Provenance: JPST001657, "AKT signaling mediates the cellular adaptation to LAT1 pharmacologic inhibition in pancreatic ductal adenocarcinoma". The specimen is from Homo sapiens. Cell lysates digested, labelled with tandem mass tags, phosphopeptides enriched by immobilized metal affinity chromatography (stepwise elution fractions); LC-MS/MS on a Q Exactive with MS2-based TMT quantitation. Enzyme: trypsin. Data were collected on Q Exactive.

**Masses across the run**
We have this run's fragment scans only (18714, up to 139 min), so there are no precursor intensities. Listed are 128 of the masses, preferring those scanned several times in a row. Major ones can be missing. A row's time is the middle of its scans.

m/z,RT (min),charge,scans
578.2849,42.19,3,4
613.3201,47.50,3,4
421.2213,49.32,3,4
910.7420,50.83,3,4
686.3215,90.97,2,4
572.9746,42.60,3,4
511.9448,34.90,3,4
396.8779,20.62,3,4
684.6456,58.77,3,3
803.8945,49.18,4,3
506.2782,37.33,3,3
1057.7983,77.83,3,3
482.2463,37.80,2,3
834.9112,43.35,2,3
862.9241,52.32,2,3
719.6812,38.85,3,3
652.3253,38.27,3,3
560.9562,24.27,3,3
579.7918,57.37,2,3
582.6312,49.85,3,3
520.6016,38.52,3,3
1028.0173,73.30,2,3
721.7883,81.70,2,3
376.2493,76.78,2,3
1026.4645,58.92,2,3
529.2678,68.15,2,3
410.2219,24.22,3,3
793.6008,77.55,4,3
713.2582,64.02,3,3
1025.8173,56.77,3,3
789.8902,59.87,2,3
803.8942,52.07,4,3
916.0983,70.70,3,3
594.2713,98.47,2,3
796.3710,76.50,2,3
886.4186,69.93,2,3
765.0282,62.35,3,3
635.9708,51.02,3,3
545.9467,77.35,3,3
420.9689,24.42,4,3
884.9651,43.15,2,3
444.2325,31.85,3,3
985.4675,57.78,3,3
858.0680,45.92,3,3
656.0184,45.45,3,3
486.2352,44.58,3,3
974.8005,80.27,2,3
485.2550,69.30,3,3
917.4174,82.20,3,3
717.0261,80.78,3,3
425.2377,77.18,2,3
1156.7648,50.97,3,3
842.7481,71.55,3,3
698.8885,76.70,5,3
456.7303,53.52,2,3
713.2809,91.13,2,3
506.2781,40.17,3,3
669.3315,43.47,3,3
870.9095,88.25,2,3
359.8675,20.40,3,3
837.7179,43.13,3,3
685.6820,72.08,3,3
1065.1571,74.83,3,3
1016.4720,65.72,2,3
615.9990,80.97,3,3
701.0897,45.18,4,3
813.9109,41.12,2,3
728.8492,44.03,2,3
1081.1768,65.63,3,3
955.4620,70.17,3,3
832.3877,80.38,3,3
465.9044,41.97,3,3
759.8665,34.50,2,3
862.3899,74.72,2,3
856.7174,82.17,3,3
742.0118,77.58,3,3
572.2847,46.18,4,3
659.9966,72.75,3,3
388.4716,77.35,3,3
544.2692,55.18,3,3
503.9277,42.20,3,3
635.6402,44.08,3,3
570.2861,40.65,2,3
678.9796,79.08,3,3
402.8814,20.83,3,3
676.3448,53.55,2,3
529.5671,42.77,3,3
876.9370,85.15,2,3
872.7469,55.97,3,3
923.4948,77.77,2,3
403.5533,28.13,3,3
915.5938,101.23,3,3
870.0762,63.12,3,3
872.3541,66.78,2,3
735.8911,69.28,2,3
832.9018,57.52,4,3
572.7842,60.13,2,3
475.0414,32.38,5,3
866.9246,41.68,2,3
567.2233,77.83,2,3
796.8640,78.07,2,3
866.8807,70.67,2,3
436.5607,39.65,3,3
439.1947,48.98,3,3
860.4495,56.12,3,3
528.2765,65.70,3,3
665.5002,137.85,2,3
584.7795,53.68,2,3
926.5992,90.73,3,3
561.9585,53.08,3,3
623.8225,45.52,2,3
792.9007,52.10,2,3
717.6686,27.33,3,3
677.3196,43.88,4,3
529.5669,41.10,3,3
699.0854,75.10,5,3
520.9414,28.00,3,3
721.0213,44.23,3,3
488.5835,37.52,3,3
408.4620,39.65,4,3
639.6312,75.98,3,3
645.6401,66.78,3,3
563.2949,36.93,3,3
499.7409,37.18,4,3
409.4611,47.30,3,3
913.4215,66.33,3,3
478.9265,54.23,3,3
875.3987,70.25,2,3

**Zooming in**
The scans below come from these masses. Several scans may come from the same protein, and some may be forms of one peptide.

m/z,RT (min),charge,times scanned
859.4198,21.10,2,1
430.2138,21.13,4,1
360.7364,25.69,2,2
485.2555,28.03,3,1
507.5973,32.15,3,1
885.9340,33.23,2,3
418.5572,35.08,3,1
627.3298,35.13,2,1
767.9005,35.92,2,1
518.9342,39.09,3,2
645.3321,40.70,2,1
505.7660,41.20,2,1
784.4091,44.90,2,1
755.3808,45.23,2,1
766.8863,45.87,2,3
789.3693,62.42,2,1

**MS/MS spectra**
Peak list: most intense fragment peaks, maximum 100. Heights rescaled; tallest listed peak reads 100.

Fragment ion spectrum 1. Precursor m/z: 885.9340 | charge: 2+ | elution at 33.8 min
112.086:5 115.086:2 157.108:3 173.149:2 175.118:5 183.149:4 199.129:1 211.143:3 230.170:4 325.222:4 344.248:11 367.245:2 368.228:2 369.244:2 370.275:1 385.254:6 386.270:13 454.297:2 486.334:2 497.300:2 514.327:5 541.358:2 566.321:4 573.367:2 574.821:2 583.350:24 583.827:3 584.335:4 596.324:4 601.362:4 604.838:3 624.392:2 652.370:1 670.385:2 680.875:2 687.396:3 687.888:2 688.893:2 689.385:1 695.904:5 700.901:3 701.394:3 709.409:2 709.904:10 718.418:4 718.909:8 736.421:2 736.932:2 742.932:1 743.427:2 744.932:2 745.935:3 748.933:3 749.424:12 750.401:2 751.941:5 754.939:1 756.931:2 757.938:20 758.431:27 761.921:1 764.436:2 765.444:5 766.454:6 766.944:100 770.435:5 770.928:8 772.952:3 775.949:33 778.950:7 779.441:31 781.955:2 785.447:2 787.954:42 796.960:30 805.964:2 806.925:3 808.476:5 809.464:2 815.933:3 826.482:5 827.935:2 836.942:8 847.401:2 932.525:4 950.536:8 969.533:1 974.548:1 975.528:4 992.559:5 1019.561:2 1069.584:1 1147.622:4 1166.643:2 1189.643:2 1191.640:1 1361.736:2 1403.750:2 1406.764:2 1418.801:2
Proposed peptide: [+229.1629]-RQS[+79.9663]PS[+79.9663]PSTRPIR, 85%
Explained peaks: immonium R-17 at 112.086, y1-18 at 157.108, y1 at 175.118, whole tag at 230.170, y3-18 at 367.245, y3-17 at 368.228, y3 at 385.254, b1 at 386.270, a2 at 486.334, b2-17 at 497.300, b2 at 514.327, y4 at 541.358, b3-98 at 583.350, y5-18 at 624.392, y7-18 at 808.476, y7-17 at 809.464, y7 at 826.482, precursor-98^2 at 836.942, b5-98 at 847.401, y9-98 at 992.559

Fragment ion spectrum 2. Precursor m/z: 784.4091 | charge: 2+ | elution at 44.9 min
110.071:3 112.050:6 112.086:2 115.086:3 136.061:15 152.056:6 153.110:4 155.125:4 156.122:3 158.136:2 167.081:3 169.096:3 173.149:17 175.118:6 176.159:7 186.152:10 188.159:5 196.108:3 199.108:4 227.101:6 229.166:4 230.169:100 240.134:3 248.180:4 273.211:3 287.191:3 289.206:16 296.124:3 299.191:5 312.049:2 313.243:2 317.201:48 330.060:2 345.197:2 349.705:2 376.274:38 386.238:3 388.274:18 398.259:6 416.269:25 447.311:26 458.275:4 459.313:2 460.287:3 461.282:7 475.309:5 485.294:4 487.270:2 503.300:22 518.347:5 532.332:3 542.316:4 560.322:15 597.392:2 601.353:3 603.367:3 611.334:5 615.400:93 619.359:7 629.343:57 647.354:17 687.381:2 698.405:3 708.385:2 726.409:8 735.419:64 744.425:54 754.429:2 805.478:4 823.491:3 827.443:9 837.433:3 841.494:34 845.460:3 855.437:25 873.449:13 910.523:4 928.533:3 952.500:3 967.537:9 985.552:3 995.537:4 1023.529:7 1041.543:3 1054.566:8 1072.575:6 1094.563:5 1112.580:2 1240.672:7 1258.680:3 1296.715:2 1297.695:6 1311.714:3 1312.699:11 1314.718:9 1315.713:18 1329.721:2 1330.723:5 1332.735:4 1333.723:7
Proposed peptide: [+229.1629]-SVSGS[+79.9663]PEPAAK[+229.1629], 99%
Explained peaks: int. PA at 169.096, int. PE-28 at 199.108, int. PE at 227.101, whole tag at 230.169, int. PAA at 240.134, a1 at 289.206, b1 at 317.201, y1 at 376.274, a2 at 388.274, b2-18 at 398.259, b2 at 416.269, y2 at 447.311, a3 at 475.309, b3-18 at 485.294, b3 at 503.300, y3 at 518.347, b4-18 at 542.316, b4 at 560.322, y4-18 at 597.392, y4 at 615.400, b5-98 at 629.343, precursor-98^2 at 735.419, y6-18 at 823.491, y6 at 841.494, b7-98 at 855.437, y7-98 at 910.523, y8-98 at 967.537, b9-98 at 1023.529, y9-98 at 1054.566, b10-98 at 1094.563

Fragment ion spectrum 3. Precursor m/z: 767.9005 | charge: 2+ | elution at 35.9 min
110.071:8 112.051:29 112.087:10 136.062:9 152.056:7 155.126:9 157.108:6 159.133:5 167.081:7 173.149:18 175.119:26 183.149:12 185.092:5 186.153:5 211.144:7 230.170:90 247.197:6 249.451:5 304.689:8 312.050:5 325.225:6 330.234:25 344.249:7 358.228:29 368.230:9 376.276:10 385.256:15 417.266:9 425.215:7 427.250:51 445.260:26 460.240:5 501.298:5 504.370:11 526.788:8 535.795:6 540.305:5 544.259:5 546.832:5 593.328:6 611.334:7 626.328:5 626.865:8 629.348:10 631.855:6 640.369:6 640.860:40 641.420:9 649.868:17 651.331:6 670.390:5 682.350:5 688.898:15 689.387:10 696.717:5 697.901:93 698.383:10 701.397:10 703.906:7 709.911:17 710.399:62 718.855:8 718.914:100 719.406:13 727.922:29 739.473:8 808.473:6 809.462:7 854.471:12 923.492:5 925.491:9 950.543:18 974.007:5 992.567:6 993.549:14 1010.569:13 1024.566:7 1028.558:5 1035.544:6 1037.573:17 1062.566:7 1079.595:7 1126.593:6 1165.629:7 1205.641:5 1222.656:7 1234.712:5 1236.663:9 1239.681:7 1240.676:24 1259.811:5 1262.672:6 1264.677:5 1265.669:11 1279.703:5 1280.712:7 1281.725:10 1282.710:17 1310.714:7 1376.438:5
Proposed peptide: [+229.1629]-QS[+79.9663]PSPSTRPIR, 45%; else [+229.1629]-QSPS[+79.9663]PSTRPIR, 15%
Explained peaks, taking the likeliest candidate: immonium R-17 at 112.087, y1-18 at 157.108, y1 at 175.119, whole tag at 230.170, a1 at 330.234, b1 at 358.228, y3-17 at 368.230, y3 at 385.256, b2-98 at 427.250, b8-98^2 at 526.788, y10-98^2 at 540.305, b4-98 at 611.334, int. PSPSTR at 626.328, b10-98^2 at 631.855, precursor-98^2 at 718.914, y7-18 at 808.473, y7-17 at 809.462, y9-18 at 992.567, y9-17 at 993.549, y9 at 1010.569, y10-98 at 1079.595

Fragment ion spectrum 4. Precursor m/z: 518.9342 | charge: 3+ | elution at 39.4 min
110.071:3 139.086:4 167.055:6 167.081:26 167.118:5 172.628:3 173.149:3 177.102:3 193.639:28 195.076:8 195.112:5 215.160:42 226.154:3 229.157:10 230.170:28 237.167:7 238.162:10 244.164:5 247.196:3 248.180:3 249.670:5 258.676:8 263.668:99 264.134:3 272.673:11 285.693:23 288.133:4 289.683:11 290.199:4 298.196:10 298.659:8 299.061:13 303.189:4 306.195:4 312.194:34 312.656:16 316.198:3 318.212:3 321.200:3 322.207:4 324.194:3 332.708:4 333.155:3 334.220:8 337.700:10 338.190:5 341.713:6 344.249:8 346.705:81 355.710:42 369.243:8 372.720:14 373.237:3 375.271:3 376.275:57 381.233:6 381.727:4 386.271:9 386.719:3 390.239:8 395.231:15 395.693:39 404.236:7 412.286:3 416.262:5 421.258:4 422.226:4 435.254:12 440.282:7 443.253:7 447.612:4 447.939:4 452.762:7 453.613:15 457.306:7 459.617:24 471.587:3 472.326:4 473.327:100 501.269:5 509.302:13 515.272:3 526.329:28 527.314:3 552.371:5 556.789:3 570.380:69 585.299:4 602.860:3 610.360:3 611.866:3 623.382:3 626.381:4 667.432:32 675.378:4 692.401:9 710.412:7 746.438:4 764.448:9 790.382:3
Proposed peptide: [+229.1629]-RAS[+79.9663]PS[+79.9663]PPPK[+229.1629], 99%
Explained peaks: int. PP-28 at 167.118, b1^2 at 193.639, int. PP at 195.112, b2^2 at 229.157, whole tag at 230.170, y2^2 at 237.167, b3-98^2 at 263.668, y3^2 at 285.693, b4-98^2 at 312.194, b3^2 at 312.656, y4^2 at 334.220, y1 at 376.275, b1 at 386.271, b5-98^2 at 395.693, b2-17 at 440.282, b2 at 457.306, y2 at 473.327, b3-98 at 526.329, y3-18 at 552.371, y3 at 570.380, b4-98 at 623.382, y4 at 667.432, b5-98 at 790.382

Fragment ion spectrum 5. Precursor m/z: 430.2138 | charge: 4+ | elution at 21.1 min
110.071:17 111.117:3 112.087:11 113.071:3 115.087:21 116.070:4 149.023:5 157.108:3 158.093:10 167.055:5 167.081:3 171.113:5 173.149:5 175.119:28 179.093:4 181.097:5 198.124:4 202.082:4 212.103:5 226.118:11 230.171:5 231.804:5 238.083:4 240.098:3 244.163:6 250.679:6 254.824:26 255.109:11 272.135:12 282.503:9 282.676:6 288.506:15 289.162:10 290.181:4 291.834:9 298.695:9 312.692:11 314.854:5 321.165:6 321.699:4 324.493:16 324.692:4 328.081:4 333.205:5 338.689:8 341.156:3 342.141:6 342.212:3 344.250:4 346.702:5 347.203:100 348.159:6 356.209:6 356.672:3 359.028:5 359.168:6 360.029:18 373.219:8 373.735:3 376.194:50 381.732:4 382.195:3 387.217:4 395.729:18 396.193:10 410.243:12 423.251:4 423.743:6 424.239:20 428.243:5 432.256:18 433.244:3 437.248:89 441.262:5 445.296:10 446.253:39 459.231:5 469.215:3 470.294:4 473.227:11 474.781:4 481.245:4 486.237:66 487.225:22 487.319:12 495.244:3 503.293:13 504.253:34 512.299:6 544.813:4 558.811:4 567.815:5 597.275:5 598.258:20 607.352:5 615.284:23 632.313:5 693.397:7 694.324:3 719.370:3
Proposed peptide: [+229.1629]-TRHS[+79.9663]PTPQQSNR, 98%
Explained peaks: immonium H at 110.071, immonium R-17 at 112.087, y1-18 at 157.108, y1-17 at 158.093, y1 at 175.119, int. PQ-28 at 198.124, int. SN at 202.082, int. PQ at 226.118, whole tag at 230.171, b2^2 at 244.163, y2-17 at 272.135, y2 at 289.162, b3^2 at 312.692, b4-98^2 at 347.203, y6-17^2 at 356.672, y3-17 at 359.168, y3 at 376.194, b5-98^2 at 395.729, b4^2 at 396.193, b6-98^2 at 446.253, b2-17 at 470.294, y4-18 at 486.237, y4-17 at 487.225, b2 at 487.319, b6^2 at 495.244, y4 at 504.253, b8-98^2 at 558.811, b3-17 at 607.352, y5-17 at 615.284, y5 at 632.313, b4-98 at 693.397

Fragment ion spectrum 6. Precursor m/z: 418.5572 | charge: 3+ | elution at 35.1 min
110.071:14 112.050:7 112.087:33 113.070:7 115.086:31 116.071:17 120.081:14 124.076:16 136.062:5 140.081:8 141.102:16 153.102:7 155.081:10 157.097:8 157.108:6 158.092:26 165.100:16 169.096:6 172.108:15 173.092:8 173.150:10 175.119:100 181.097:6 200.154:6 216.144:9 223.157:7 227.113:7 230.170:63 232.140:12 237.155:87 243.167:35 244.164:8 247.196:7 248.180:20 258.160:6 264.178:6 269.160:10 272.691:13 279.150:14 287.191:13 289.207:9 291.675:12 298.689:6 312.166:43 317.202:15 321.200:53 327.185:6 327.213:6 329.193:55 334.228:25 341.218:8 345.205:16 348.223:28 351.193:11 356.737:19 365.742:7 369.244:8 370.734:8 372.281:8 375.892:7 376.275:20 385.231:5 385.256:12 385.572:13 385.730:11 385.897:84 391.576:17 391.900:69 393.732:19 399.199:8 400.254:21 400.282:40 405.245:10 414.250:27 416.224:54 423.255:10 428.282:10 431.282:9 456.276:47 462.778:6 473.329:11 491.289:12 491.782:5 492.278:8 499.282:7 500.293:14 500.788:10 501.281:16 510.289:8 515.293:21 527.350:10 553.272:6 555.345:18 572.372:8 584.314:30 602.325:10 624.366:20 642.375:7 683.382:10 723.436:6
Proposed peptide: [+229.1629]-SRVS[+79.9663]VSPGR, 99%
Explained peaks: immonium R-17 at 112.087, int. PG at 155.081, y1-18 at 157.108, y1-17 at 158.092, y3^2 at 165.100, y1 at 175.119, whole tag at 230.170, y2 at 232.140, b2^2 at 237.155, a1 at 289.207, y3-17 at 312.166, b1 at 317.202, b4-98^2 at 321.200, y3 at 329.193, b5-98^2 at 370.734, precursor-98^3 at 385.897, y4-17 at 399.199, b6-98^2 at 414.250, y4 at 416.224, b2-17 at 456.276, b7-98^2 at 462.778, b8-98^2 at 491.289, y5 at 515.293, b3-17 at 555.345, b3 at 572.372, y6-98 at 584.314, y7-98 at 683.382

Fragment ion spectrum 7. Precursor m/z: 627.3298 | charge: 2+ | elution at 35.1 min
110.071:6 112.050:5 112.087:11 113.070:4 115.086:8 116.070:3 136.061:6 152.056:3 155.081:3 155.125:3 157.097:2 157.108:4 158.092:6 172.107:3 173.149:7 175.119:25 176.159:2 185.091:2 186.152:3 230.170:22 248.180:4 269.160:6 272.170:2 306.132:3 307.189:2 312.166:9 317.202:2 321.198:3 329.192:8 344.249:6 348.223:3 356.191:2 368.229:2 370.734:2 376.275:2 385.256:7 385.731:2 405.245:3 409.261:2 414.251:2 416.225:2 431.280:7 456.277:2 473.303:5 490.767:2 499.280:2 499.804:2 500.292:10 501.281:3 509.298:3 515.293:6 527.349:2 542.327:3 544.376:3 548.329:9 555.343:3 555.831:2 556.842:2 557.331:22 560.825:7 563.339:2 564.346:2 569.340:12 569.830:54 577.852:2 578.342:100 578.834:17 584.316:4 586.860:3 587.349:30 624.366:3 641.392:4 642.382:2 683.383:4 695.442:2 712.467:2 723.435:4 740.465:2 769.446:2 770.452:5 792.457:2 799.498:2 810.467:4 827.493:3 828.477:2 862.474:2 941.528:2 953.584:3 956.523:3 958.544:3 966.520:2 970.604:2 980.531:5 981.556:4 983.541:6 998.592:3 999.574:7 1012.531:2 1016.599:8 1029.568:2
The same neutral mass as scan 6, in a different charge state and at about the same time. Shared peaks include that scan's b1, y1, y3, y4 and y5.
Proposed peptide: [+229.1629]-SRVS[+79.9663]VSPGR, 99%
Explained peaks: immonium R-17 at 112.087, y1-18 at 157.108, y1-17 at 158.092, y1 at 175.119, whole tag at 230.170, y3-17 at 312.166, b1 at 317.202, b4-98^2 at 321.198, y3 at 329.192, b5-98^2 at 370.734, b6-98^2 at 414.251, y4 at 416.225, b2-17 at 456.277, b2 at 473.303, y5 at 515.293, a3 at 544.376, b3-17 at 555.343, precursor-98^2 at 578.342, y6-98 at 584.316, b4-98 at 641.392, y7-98 at 683.383, b5-98 at 740.465, b6-98 at 827.493

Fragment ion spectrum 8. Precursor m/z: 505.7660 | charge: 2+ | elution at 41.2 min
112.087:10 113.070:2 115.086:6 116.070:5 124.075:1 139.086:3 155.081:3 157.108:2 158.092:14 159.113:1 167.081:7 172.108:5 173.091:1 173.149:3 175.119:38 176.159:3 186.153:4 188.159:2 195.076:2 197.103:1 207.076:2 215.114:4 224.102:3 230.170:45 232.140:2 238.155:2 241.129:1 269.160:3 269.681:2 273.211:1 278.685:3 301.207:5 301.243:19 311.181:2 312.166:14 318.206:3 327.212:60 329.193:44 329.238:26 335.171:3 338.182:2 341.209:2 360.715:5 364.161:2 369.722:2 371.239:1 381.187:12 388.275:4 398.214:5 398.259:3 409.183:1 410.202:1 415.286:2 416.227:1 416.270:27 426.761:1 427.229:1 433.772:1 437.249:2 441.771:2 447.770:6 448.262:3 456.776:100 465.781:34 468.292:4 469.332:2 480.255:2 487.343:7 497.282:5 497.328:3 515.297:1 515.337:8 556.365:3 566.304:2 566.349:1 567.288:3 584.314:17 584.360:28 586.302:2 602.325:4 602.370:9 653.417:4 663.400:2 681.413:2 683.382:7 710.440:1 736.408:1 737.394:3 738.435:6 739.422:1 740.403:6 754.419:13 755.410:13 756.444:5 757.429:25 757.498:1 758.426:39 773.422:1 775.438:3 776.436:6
Against scan 6, the neutral mass is about 243.13 Da lighter. The peaks in common include that scan's y1, y2 and y3. Shifted by that mass: that scan's b3 to 329.238 (b1 here).
Proposed peptide: [+229.1629]-VSVS[+79.9663]PGR, 99%
Explained peaks: immonium R-17 at 112.087, int. PG at 155.081, y1-18 at 157.108, y1-17 at 158.092, y1 at 175.119, y2-17 at 215.114, whole tag at 230.170, y2 at 232.140, a1 at 301.243, y3-18 at 311.181, y3-17 at 312.166, y3 at 329.193, b1 at 329.238, a2 at 388.275, y4-98 at 398.214, b2-18 at 398.259, b2 at 416.270, precursor-98^2 at 456.776, a3 at 487.343, y5-98 at 497.282, b3-18 at 497.328, b3 at 515.337, y6-98 at 584.314, b4-98 at 584.360, b5-98 at 681.413, b6-98 at 738.435

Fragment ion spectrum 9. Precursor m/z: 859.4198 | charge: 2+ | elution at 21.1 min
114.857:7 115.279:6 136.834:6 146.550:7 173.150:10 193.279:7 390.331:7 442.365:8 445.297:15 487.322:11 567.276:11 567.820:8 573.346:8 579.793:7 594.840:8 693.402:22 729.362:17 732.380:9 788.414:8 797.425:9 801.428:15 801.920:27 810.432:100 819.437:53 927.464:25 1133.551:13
Proposed peptide: [+229.1629]-TRHS[+79.9663]PTPQQSNR, 90%
Explained peaks: b2 at 487.322, y10-98^2 at 567.276, b4-98 at 693.402, y6 at 729.362, precursor-98^2 at 810.432, y8 at 927.464, y10-98 at 1133.551

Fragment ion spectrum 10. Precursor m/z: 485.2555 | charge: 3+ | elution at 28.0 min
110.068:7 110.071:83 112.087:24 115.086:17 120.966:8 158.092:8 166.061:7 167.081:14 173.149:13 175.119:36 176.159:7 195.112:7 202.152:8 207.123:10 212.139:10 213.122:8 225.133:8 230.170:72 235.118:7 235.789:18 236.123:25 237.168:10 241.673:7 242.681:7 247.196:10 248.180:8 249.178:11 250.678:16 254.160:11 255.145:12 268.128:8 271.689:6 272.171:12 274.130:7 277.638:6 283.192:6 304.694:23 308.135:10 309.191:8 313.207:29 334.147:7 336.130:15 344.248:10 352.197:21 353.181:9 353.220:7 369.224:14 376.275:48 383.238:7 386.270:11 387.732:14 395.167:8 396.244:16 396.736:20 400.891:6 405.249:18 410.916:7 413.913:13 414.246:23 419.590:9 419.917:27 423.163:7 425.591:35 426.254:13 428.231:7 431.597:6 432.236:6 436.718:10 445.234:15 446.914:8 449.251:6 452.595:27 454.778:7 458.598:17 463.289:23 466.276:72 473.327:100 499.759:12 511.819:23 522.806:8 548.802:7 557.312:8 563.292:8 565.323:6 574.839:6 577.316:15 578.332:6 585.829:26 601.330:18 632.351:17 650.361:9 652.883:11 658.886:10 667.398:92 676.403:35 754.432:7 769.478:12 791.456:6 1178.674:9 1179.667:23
Proposed peptide: not identified

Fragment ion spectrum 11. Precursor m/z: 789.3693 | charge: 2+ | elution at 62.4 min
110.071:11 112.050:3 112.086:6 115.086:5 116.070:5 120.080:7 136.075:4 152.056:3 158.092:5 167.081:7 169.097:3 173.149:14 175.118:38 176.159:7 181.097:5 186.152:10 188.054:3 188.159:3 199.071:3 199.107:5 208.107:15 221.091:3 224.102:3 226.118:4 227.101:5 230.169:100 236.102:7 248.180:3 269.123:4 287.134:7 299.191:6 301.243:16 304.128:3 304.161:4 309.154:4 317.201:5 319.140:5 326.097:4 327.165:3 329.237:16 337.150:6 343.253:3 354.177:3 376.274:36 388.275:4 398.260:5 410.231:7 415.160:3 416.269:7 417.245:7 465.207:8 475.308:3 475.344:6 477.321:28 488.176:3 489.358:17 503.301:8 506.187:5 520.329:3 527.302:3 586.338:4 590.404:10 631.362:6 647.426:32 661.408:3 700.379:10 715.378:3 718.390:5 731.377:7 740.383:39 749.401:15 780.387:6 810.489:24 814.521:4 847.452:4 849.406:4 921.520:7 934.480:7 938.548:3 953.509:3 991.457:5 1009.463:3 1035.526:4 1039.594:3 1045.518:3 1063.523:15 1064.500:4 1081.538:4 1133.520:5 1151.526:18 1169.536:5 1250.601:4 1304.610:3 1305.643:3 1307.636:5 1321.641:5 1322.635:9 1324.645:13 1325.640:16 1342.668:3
Proposed peptide: [+229.1629]-VSSQS[+79.9663]FSEIER, 65%; else [+229.1629]-VSSQSFS[+79.9663]EIER, 20%
Explained peaks, taking the likeliest candidate: immonium R-17 at 112.086, immonium F at 120.080, y1-17 at 158.092, y1 at 175.118, whole tag at 230.169, y2-17 at 287.134, a1 at 301.243, y2 at 304.161, b1 at 329.237, a2 at 388.275, b2-18 at 398.260, b2 at 416.269, y3 at 417.245, a3 at 475.308, b3 at 503.301, b4 at 631.362, b5-98 at 700.379, precursor-98^2 at 740.383, y6 at 780.387, b6-98 at 847.452, y7-98 at 849.406, b7-98 at 934.480, b8-98 at 1063.523, y9-98 at 1064.500, y10-98 at 1151.526, b10-98 at 1305.643

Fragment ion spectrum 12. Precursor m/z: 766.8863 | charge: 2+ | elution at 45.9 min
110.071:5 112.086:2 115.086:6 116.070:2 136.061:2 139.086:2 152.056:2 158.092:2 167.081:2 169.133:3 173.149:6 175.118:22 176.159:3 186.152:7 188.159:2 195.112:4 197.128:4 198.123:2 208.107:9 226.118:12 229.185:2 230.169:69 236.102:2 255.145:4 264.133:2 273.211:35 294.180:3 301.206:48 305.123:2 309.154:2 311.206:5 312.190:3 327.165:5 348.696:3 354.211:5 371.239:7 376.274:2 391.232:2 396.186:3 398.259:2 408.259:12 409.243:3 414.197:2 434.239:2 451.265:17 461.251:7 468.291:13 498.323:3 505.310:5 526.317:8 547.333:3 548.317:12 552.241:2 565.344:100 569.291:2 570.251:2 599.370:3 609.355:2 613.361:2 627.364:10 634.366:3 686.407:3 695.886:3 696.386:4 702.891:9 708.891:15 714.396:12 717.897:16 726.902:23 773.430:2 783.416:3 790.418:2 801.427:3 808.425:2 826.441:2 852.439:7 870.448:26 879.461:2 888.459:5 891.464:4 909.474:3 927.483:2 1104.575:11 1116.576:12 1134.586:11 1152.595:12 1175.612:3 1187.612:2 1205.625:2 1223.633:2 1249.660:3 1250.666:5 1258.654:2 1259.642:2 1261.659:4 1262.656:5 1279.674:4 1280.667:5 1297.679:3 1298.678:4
Proposed peptide: [+229.1629]-APQTSSS[+79.9663]PPPVR, 99%
Explained peaks: immonium R-17 at 112.086, y1-17 at 158.092, int. PV-28 at 169.133, y1 at 175.118, int. PP at 195.112, int. PV at 197.128, int. PQ-28 at 198.123, int. PQ at 226.118, whole tag at 230.169, a1 at 273.211, int. PPV at 294.180, b1 at 301.206, int. PQT-18 at 309.154, int. PQT at 327.165, y3-17 at 354.211, y3 at 371.239, int. PPPV at 391.232, b2 at 398.259, int. PQTS at 414.197, y4-17 at 451.265, y4 at 468.291, a3 at 498.323, b3 at 526.317, y5-17 at 548.317, y5 at 565.344, a4 at 599.370, b4-18 at 609.355, b4 at 627.364, y6-98 at 634.366, b5-18 at 696.386, b5 at 714.396, precursor-98^2 at 717.897, a6 at 773.430, b6-18 at 783.416, b6 at 801.427, y8-98 at 808.425, b7-98 at 870.448, y9-98 at 909.474, y11-98 at 1134.586

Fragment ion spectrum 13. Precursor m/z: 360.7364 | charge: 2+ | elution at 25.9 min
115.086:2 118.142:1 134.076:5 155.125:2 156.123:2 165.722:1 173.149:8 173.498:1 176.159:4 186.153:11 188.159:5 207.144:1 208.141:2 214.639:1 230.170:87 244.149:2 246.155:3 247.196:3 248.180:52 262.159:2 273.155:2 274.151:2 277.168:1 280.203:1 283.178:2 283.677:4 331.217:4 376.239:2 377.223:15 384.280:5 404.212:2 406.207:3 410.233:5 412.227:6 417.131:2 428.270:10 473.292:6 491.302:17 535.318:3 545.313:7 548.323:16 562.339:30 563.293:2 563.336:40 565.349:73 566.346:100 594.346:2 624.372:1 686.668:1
Proposed peptide: unidentified

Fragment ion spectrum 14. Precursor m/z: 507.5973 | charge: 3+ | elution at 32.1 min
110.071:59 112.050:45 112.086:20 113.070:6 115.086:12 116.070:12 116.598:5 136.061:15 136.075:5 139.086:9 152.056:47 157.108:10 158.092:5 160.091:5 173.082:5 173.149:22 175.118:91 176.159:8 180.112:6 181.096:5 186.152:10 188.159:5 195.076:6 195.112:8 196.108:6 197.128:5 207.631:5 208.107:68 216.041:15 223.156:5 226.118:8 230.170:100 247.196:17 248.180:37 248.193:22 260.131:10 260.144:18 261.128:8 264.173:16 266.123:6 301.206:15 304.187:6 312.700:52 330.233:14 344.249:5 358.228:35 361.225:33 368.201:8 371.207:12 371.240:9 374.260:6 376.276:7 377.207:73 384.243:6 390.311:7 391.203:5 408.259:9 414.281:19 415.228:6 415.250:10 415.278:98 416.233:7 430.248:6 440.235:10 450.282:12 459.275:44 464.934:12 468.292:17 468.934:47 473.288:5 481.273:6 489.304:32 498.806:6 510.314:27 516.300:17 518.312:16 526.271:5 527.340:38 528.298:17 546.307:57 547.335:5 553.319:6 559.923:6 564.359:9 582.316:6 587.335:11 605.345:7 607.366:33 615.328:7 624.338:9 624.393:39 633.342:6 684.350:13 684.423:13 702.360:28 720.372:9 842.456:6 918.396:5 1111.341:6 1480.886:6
Proposed peptide: [+229.1629]-QTSSS[+79.9663]PPPVRR, 95%
Explained peaks: immonium R-17 at 112.086, y1-18 at 157.108, y1-17 at 158.092, y1 at 175.118, whole tag at 230.170, y4^2 at 264.173, y5-17^2 at 304.187, y5^2 at 312.700, a1 at 330.233, b1 at 358.228, y6^2 at 361.225, int. PPVR at 450.282, b2 at 459.275, y4-17 at 510.314, a3 at 518.312, y4 at 527.340, b3-18 at 528.298, b3 at 546.307, int. PPPVR at 547.335, a4 at 605.345, y5-17 at 607.366, b4-18 at 615.328, y5 at 624.393, b4 at 633.342, b5-98 at 702.360

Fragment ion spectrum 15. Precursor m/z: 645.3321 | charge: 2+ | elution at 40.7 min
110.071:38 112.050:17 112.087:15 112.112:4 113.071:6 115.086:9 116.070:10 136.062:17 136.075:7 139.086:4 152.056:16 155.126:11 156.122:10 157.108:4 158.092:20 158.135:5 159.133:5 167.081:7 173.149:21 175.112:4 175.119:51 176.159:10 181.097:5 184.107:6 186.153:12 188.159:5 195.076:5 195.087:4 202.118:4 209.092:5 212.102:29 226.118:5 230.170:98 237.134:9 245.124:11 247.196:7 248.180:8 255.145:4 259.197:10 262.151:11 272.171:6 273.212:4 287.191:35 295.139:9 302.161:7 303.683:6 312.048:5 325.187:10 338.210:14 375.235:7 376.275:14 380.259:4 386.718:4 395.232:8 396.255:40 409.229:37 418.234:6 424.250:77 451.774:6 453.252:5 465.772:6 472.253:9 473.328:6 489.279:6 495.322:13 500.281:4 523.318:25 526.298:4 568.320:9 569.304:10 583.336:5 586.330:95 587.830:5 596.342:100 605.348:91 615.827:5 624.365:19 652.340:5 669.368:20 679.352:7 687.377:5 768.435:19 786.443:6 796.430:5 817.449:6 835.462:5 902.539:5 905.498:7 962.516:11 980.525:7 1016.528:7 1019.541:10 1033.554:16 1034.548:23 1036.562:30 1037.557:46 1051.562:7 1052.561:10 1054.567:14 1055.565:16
Proposed peptide: [+229.1629]-GHVT[+79.9663]PNLSR, 99%
Explained peaks: immonium H at 110.071, immonium R-17 at 112.087, y1-18 at 157.108, y1-17 at 158.092, y1 at 175.119, int. PN-28 at 184.107, int. PN at 212.102, whole tag at 230.170, int. HV at 237.134, y2-17 at 245.124, a1 at 259.197, y2 at 262.151, b1 at 287.191, b4-98^2 at 303.683, int. PNL at 325.187, y3 at 375.235, a2 at 396.255, b6-98^2 at 409.229, b2 at 424.250, y8-98^2 at 453.252, b7-98^2 at 465.772, y4-17 at 472.253, y4 at 489.279, a3 at 495.322, b3 at 523.318, y5-18 at 568.320, y5-17 at 569.304, y5 at 586.330, precursor-98^2 at 596.342, y6-98 at 669.368, y7-98 at 768.435, b6-98 at 817.449, y8-98 at 905.498

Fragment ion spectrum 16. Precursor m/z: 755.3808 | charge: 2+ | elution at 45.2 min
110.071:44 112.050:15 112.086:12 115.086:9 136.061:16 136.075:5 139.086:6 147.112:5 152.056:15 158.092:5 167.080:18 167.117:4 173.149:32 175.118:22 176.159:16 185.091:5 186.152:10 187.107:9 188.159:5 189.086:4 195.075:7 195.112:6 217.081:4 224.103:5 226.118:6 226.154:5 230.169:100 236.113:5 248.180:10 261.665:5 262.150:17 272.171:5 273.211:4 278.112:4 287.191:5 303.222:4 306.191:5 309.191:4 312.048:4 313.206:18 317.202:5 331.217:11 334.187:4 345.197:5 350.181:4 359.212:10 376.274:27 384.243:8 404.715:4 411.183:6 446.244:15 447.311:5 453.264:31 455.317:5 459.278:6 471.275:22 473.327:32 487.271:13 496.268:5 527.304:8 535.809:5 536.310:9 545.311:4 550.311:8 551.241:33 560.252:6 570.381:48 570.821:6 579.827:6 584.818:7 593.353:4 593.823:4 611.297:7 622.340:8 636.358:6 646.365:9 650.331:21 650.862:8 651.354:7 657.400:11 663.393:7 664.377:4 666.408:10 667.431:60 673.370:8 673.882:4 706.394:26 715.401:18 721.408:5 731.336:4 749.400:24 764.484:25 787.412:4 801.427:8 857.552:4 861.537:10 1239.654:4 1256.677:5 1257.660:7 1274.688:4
Proposed peptide: [+229.1629]-T[+79.9663]AS[+79.9663]PPPPPK[+229.1629], 99%
Explained peaks: whole tag at 230.169, y1 at 376.274, b2-98 at 384.243, b1 at 411.183, y2-18 at 455.317, y2 at 473.327, b3-98 at 551.241, y3 at 570.381, y4 at 667.431, precursor-98^2 at 706.394, y5 at 764.484, y6 at 861.537

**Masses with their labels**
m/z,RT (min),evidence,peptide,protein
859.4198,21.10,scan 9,[+229.1629]-TRHS[+79.9663]PTPQQSNR,SRRM1
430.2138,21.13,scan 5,[+229.1629]-TRHS[+79.9663]PTPQQSNR,SRRM1
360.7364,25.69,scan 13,unlabelled,-
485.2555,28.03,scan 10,unlabelled,-
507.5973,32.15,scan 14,[+229.1629]-QTSSS[+79.9663]PPPVRR,SRRM1
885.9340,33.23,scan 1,[+229.1629]-RQS[+79.9663]PS[+79.9663]PSTRPIR,SRRM1
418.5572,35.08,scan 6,[+229.1629]-SRVS[+79.9663]VSPGR,SRRM1
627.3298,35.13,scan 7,[+229.1629]-SRVS[+79.9663]VSPGR,SRRM1
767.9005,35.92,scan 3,[+229.1629]-QS[+79.9663]PSPSTRPIR (only a guess),"SRRM1, if the peptide is right"
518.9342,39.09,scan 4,[+229.1629]-RAS[+79.9663]PS[+79.9663]PPPK[+229.1629],SRRM1
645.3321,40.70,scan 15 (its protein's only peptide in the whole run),[+229.1629]-GHVT[+79.9663]PNLSR,GRAMD1A (rests on one peptide)
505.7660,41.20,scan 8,[+229.1629]-VSVS[+79.9663]PGR,SRRM1
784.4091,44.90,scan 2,[+229.1629]-SVSGS[+79.9663]PEPAAK[+229.1629],SRRM1
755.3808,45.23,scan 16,[+229.1629]-T[+79.9663]AS[+79.9663]PPPPPK[+229.1629],SRRM1
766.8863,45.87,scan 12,[+229.1629]-APQTSSS[+79.9663]PPPVR,SRRM1
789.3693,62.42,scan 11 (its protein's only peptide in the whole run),[+229.1629]-VSSQS[+79.9663]FSEIER (site uncertain),ARFGAP2 (rests on one peptide)

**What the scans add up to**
- Scans 1, 2, 4, 5, 6, 7, 8, 9, 12, 14 and 16: 9 peptides of Serine/arginine repetitive matrix protein 1 (SRRM1, Q8IYB3). These scans cover residues 411-422, 426-434, 614-622, 624-632, 690-702, 711-722 and 752-762 of its 904 residues. Scan 3 may belong here too.